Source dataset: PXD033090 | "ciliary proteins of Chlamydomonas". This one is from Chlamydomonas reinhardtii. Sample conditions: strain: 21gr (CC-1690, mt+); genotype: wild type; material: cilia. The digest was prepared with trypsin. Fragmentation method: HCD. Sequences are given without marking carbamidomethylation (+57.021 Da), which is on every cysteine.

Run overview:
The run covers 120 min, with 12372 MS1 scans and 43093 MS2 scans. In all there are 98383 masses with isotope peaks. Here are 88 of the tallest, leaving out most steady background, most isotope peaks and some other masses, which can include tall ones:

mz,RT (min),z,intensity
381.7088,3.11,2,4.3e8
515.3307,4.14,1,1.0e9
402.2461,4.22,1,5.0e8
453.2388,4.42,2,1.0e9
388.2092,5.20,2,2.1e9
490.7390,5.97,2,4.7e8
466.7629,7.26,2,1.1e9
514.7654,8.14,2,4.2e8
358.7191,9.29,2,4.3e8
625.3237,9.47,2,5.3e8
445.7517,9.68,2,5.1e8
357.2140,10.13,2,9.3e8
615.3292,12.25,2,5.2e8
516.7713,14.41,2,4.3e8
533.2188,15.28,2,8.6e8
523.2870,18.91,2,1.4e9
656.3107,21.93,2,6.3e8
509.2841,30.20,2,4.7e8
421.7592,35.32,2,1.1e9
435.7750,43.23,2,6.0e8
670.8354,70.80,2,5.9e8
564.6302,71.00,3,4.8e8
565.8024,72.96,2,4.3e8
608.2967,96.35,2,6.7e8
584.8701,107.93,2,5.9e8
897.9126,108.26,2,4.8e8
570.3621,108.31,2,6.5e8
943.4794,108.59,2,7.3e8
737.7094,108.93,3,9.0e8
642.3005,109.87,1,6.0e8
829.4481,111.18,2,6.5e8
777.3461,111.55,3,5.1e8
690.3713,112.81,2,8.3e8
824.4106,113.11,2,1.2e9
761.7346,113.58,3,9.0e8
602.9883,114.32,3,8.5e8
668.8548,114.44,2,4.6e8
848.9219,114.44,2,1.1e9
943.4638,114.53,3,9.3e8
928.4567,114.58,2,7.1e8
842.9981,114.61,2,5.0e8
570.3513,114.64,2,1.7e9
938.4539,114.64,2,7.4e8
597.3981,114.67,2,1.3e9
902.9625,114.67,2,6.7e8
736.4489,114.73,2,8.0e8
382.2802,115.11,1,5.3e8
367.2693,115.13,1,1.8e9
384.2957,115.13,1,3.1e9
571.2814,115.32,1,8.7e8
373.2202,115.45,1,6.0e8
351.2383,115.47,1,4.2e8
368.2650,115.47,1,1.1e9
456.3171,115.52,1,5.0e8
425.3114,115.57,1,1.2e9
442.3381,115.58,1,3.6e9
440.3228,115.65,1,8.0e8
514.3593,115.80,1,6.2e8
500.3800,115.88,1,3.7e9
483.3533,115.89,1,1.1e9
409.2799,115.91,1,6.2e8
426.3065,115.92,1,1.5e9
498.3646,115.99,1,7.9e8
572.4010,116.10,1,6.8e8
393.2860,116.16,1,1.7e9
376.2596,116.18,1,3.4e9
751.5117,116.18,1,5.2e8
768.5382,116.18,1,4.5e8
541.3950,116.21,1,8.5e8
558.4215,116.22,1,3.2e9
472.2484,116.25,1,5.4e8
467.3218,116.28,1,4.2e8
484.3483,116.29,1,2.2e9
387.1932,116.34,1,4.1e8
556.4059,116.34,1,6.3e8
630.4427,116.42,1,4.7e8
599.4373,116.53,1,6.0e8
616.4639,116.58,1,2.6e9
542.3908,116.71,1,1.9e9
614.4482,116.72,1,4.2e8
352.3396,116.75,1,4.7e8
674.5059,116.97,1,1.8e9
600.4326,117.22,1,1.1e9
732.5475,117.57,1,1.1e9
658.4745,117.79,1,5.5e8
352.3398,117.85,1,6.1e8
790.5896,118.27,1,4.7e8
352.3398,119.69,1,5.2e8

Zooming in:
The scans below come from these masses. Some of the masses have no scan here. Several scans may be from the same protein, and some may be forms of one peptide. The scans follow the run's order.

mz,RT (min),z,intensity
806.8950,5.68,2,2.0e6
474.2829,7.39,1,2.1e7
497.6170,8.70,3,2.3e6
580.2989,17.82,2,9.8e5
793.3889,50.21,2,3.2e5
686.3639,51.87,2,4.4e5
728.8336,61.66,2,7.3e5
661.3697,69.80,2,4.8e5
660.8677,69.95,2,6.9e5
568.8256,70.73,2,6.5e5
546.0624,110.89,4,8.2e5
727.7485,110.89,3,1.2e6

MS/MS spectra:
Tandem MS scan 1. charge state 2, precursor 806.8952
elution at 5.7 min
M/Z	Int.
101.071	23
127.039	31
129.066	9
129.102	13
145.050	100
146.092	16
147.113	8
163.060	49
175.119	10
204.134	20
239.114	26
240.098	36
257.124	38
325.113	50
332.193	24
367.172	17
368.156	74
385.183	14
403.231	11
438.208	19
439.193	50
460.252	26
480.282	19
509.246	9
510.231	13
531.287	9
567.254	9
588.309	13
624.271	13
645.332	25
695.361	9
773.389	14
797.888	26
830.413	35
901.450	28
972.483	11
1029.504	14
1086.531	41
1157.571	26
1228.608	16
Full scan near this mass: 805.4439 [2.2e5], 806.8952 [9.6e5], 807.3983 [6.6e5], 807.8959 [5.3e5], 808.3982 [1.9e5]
Rank 1: QQQAAGGAAGGAGGAGAGAGK
Chance of being right: 0.99
Lower-ranked matches: -
Identified fragments: 147.113 is y_1, 204.134 is y_2, 332.193 is y_4, 403.231 is y_5, 460.252 is y_6, 531.287 is y_7, 588.309 is y_8, 645.332 is y_9, 773.389 is y_11, 830.413 is y_12, 901.450 is y_13, 972.483 is y_14, 1029.504 is y_15, 1086.531 is y_16, 1157.571 is y_17, 1228.608 is y_18, 257.124 is b_2, 385.183 is b_3, 129.102 is y_1-H2O, 239.114 is b_2-H2O, 240.098 is b_2-NH3, 367.172 is b_3-H2O, 368.156 is b_3-NH3, 438.208 is b_4-H2O, 439.193 is b_4-NH3, 509.246 is b_5-H2O, 510.231 is b_5-NH3, 567.254 is b_6-NH3, 624.271 is b_7-NH3, 101.071 is a_1, 797.888 is parent-H2O^2+, 129.066 is internal-AG

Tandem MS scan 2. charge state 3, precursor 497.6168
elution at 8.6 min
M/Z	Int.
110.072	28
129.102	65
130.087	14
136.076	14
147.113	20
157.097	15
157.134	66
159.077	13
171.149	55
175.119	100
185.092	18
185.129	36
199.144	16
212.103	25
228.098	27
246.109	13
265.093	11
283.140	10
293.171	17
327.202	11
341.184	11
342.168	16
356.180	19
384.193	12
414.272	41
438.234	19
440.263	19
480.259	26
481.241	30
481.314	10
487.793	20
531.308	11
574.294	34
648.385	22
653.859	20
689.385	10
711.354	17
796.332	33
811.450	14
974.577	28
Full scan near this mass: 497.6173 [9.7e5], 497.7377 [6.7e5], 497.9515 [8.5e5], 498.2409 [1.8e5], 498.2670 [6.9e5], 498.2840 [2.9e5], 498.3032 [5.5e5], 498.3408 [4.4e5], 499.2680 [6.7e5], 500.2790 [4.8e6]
Rank 1: LASSASPTKPHPGLK
Chance of being right: 0.99
Lower-ranked matches: -
Identified fragments: 147.113 is y_1, 414.272 is y_4, 648.385 is y_6, 974.577 is y_9, 487.793 is y_9^2+, 531.308 is y_10^2+, 653.859 is y_13^2+, 689.385 is y_14^2+, 185.129 is b_2, 129.102 is y_1-H2O, 130.087 is y_1-NH3, 341.184 is b_4-H2O, 157.134 is a_2, 228.098 is internal-ASS-H2O, 246.109 is internal-ASS, 327.202 is internal-PTK, 110.072 is imm(H)

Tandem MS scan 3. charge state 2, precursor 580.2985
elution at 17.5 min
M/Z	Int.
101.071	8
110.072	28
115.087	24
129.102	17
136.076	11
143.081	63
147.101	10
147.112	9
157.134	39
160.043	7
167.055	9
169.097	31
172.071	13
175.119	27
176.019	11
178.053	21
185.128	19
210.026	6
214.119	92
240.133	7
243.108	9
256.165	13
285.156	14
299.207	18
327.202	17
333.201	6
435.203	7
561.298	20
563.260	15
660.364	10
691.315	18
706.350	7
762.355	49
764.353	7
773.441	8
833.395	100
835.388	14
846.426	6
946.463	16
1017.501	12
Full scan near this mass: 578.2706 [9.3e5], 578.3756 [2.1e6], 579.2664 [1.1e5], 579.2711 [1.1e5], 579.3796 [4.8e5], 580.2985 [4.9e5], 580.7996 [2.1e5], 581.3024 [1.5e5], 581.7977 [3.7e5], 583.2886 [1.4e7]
Rank 1: AAAIAAQQMER
Chance of being right: 0.99
Lower-ranked matches: -
Identified fragments: 175.119 is y_1, 435.203 is y_3, 563.260 is y_4, 691.315 is y_5, 762.355 is y_6, 833.395 is y_7, 143.081 is b_2, 214.119 is b_3, 327.202 is b_4, 115.087 is a_2, 299.207 is a_4, 157.134 is internal-AI-CO, 185.128 is internal-AI, 256.165 is internal-AAI, 101.071 is imm(Q)

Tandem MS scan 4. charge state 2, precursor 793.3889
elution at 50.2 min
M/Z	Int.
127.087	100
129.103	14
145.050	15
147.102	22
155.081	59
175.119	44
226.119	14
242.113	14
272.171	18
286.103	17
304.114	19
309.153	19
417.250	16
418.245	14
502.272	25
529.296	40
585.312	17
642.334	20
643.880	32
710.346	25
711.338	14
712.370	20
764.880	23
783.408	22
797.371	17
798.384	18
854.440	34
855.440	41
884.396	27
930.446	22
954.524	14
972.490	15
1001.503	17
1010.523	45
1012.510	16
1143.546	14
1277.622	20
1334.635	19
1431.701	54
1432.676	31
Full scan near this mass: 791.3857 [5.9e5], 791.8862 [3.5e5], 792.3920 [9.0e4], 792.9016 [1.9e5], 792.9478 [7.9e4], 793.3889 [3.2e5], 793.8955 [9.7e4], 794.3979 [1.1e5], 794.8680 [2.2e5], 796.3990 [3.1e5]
Rank 1: GPPGSSMGVNTVAAGAGR
Chance of being right: 0.55
Lower-ranked matches: -
Identified fragments: 175.119 is y_1, 502.272 is y_6, 1277.622 is y_14, 1334.635 is y_15, 1431.701 is y_16, 764.880 is y_17^2+, 155.081 is b_2, 309.153 is b_4, 884.396 is b_10, 954.524 is y_11-H2O, 127.087 is a_2, 242.113 is internal-PGS

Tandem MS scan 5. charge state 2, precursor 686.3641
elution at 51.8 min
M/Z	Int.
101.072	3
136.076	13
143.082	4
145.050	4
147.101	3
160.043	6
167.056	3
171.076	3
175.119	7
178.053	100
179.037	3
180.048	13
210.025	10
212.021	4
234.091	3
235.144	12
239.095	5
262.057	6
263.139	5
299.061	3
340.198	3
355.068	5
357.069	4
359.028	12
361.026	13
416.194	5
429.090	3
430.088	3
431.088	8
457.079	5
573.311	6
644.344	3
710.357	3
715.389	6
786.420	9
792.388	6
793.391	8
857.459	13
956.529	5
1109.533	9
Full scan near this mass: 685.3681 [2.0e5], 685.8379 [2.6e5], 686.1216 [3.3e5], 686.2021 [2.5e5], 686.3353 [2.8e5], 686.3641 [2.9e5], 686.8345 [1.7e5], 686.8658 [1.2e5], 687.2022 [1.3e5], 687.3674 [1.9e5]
Rank 1: VAGGMVAAAAGGAAAAR
Chance of being right: 0.90
Lower-ranked matches: -
Identified fragments: 175.119 is y_1, 573.311 is y_7, 644.344 is y_8, 715.389 is y_9, 786.420 is y_10, 857.459 is y_11, 956.529 is y_12, 416.194 is b_5, 710.357 is b_9-H2O

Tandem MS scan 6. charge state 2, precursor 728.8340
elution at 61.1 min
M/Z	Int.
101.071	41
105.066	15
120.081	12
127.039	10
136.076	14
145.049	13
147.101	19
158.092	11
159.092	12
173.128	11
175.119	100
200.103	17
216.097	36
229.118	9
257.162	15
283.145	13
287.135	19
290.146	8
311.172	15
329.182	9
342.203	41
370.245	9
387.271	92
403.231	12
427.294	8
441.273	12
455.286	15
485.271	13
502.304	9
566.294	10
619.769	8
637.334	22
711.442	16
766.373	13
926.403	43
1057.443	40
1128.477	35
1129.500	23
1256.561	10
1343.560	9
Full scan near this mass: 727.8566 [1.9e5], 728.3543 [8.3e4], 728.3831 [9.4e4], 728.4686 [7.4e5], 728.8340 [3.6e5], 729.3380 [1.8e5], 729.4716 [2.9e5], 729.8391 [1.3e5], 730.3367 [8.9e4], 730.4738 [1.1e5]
Rank 1: ISQAMCEAYLDR
Chance of being right: 0.99
Lower-ranked matches: -
Identified fragments: 175.119 is y_1, 290.146 is y_2, 403.231 is y_3, 566.294 is y_4, 637.334 is y_5, 766.373 is y_6, 926.403 is y_7, 1057.443 is y_8, 1128.477 is y_9, 1343.560 is y_11, 329.182 is b_3, 158.092 is y_1-NH3, 619.769 is y_10-H2O^2+, 311.172 is b_3-H2O, 173.128 is a_2, 200.103 is internal-QA, 216.097 is internal-SQ, 229.118 is internal-LD, 287.135 is internal-SQA, 101.071 is imm(Q), 136.076 is imm(Y)

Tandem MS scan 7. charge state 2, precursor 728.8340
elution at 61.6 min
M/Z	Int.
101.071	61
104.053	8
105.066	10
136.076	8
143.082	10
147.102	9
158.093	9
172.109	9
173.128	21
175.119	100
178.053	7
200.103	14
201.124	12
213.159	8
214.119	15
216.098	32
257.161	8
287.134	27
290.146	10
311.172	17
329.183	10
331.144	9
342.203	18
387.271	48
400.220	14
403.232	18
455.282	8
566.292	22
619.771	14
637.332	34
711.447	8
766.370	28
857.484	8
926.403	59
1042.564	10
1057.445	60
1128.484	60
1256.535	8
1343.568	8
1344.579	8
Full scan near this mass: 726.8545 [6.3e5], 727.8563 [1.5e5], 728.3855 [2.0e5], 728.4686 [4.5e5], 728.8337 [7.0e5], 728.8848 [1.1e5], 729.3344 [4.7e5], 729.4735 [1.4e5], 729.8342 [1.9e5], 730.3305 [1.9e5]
The same precursor as scan 6. The peaks in common include that scan's y_3, y_4, y_5, y_6, y_7, y_8, y_9 and y_11.
Rank 1: ISQAMCEAYLDR
Chance of being right: 0.99
Lower-ranked matches: -
Identified fragments: 175.119 is y_1, 290.146 is y_2, 403.232 is y_3, 566.292 is y_4, 637.332 is y_5, 766.370 is y_6, 926.403 is y_7, 1057.445 is y_8, 1128.484 is y_9, 1256.535 is y_10, 1343.568 is y_11, 201.124 is b_2, 329.183 is b_3, 400.220 is b_4, 158.093 is y_1-NH3, 619.771 is y_10-H2O^2+, 311.172 is b_3-H2O, 173.128 is a_2, 172.109 is internal-QA-CO, 200.103 is internal-QA, 216.098 is internal-SQ, 287.134 is internal-SQA, 331.144 is internal-QAM, 101.071 is imm(Q), 104.053 is imm(M), 136.076 is imm(Y), 1344.579 is y_11 13C

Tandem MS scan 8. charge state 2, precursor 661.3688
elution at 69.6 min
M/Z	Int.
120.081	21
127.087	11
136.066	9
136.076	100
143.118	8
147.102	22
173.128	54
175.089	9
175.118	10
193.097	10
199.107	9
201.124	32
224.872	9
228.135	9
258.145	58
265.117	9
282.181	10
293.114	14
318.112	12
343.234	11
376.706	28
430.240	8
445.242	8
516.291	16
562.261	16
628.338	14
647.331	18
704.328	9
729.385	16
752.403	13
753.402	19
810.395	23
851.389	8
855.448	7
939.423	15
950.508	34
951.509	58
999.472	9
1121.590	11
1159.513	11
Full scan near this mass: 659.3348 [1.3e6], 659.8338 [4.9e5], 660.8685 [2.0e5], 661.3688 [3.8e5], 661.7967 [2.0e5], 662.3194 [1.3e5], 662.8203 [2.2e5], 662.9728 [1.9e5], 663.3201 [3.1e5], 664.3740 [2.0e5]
Rank 1: TVGLPTPPQPGTR with an M+1 precursor
Chance of being right: 0.99
Lower-ranked matches: -
Identified fragments: 175.118 is y_1, 430.240 is y_4, 752.403 is y_7, 376.706 is y_7^2+, 950.508 is y_9, 201.124 is b_2, 258.145 is b_3, 173.128 is a_2, 753.402 is y_7 13C, 951.509 is y_9 13C

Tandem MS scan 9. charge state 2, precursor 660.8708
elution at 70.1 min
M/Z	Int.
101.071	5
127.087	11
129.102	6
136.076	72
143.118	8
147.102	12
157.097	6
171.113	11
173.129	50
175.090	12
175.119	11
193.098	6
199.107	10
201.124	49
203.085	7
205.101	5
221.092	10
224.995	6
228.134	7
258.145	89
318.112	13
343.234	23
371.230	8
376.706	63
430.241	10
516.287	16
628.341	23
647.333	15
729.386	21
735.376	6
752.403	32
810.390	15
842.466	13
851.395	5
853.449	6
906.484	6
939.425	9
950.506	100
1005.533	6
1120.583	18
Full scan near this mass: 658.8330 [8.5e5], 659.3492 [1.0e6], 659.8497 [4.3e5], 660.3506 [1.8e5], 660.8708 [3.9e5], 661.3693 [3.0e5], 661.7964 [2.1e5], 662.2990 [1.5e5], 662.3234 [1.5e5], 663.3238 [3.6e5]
Rank 1: TVGLPTPPQPGTR
Chance of being right: 0.99
Lower-ranked matches: -
Identified fragments: 175.119 is y_1, 430.241 is y_4, 752.403 is y_7, 376.706 is y_7^2+, 853.449 is y_8, 950.506 is y_9, 201.124 is b_2, 258.145 is b_3, 371.230 is b_4, 735.376 is y_7-NH3, 173.129 is a_2, 343.234 is a_4, 129.102 is internal-VG-CO, 143.118 is internal-GL-CO, 157.097 is internal-VG, 171.113 is internal-GL, 199.107 is internal-PT, 101.071 is imm(Q)
Likely interfering peptide: AMDYLTPEQVR (2+), giving 203.085 is b_2, 318.112 is b_3, 628.341 is y_5, 729.386 is y_6, 1005.533 is y_8

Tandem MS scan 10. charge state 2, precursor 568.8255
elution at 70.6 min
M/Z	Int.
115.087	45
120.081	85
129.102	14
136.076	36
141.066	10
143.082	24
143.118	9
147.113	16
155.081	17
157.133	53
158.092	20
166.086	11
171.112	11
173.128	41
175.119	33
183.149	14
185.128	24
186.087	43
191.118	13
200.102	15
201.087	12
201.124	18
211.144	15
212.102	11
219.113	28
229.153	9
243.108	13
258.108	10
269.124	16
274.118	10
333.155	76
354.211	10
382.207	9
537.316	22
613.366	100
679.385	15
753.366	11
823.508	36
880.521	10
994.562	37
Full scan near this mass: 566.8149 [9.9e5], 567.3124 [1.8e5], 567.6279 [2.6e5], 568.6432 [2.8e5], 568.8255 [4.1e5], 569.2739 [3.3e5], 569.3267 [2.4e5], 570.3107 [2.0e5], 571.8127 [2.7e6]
Rank 1: AAGGGPLPVLER
Chance of being right: 0.99
Lower-ranked matches: -
Identified fragments: 175.119 is y_1, 613.366 is y_5, 823.508 is y_7, 880.521 is y_8, 994.562 is y_10, 143.082 is b_2, 200.102 is b_3, 158.092 is y_1-NH3, 115.087 is a_2, 186.087 is internal-AGG, 212.102 is internal-GGP, 243.108 is internal-AGGG, 269.124 is internal-GGGP

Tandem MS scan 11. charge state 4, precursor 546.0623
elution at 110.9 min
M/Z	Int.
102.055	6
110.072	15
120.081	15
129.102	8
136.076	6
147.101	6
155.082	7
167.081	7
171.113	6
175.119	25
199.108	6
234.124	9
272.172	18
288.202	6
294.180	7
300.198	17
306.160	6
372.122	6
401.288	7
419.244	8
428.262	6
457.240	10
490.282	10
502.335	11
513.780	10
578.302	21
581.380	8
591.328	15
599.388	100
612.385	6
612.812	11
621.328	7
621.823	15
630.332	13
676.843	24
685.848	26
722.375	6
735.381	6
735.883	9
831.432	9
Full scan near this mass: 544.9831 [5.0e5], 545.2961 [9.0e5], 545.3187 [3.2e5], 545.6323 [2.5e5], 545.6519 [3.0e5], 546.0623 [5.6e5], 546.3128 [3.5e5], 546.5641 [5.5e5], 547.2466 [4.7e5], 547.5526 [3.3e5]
Rank 1: KGPPPAPMHLESQVIPTLIR
Chance of being right: 0.99
Lower-ranked matches: -
Identified fragments: 175.119 is y_1, 288.202 is y_2, 401.288 is y_3, 502.335 is y_4, 599.388 is y_5, 300.198 is y_5^2+, 457.240 is b_9^2+, 513.780 is b_10^2+, 578.302 is b_11^2+, 621.823 is b_12^2+, 685.848 is b_13^2+, 735.381 is b_14^2+, 581.380 is y_5-H2O, 612.812 is b_12-H2O^2+, 676.843 is b_13-H2O^2+, 155.082 is internal-GP, 171.113 is internal-PT-CO, 199.108 is internal-PT, 102.055 is imm(E), 110.072 is imm(H), 735.883 is b_14^2+ 13C

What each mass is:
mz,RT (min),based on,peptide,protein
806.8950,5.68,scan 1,QQQAAGGAAGGAGGAGAGAGK,Uncharacterized protein (A0A2K3CZI3)
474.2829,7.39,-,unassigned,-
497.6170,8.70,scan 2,LASSASPTKPHPGLK,Uncharacterized protein (A0A2K3CZI3)
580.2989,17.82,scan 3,AAAIAAQQMER,Uncharacterized protein (A0A2K3CZI3)
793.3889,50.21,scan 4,GPPGSSMGVNTVAAGAGR (uncertain),"Uncharacterized protein (A0A2K3CZI3), if the peptide is right"
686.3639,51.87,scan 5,VAGGMVAAAAGGAAAAR,Uncharacterized protein (A0A2K3CZI3)
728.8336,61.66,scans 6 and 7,ISQAMCEAYLDR,Flagellar associated protein (A0A2K3DQN7)
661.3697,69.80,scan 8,TVGLPTPPQPGTR with an M+1 precursor,Uncharacterized protein (A0A2K3CZI3)
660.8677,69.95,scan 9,TVGLPTPPQPGTR,Uncharacterized protein (A0A2K3CZI3)
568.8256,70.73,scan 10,AAGGGPLPVLER,Uncharacterized protein (A0A2K3CZI3)
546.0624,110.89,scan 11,KGPPPAPMHLESQVIPTLIR,Flagellar associated protein (A0A2K3DQN7)
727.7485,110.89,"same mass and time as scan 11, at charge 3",KGPPPAPMHLESQVIPTLIR,Flagellar associated protein (A0A2K3DQN7)

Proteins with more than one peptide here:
- Scans 1, 2, 3, 5, 8, 9 and 10: 6 peptides of Uncharacterized protein (CHLRE_13g567500v5, A0A2K3CZI3). These scans cover residues 465-479, 990-1006, 1075-1087, 1223-1234, 1909-1919 and 1934-1954 of its 1975 residues. Scan 4 may belong here too.
- Scans 6, 7 and 11: 2 peptides of Flagellar associated protein (CHLRE_06g297200v5, A0A2K3DQN7). These scans cover residues 32-51 and 61-72 of its 446 residues.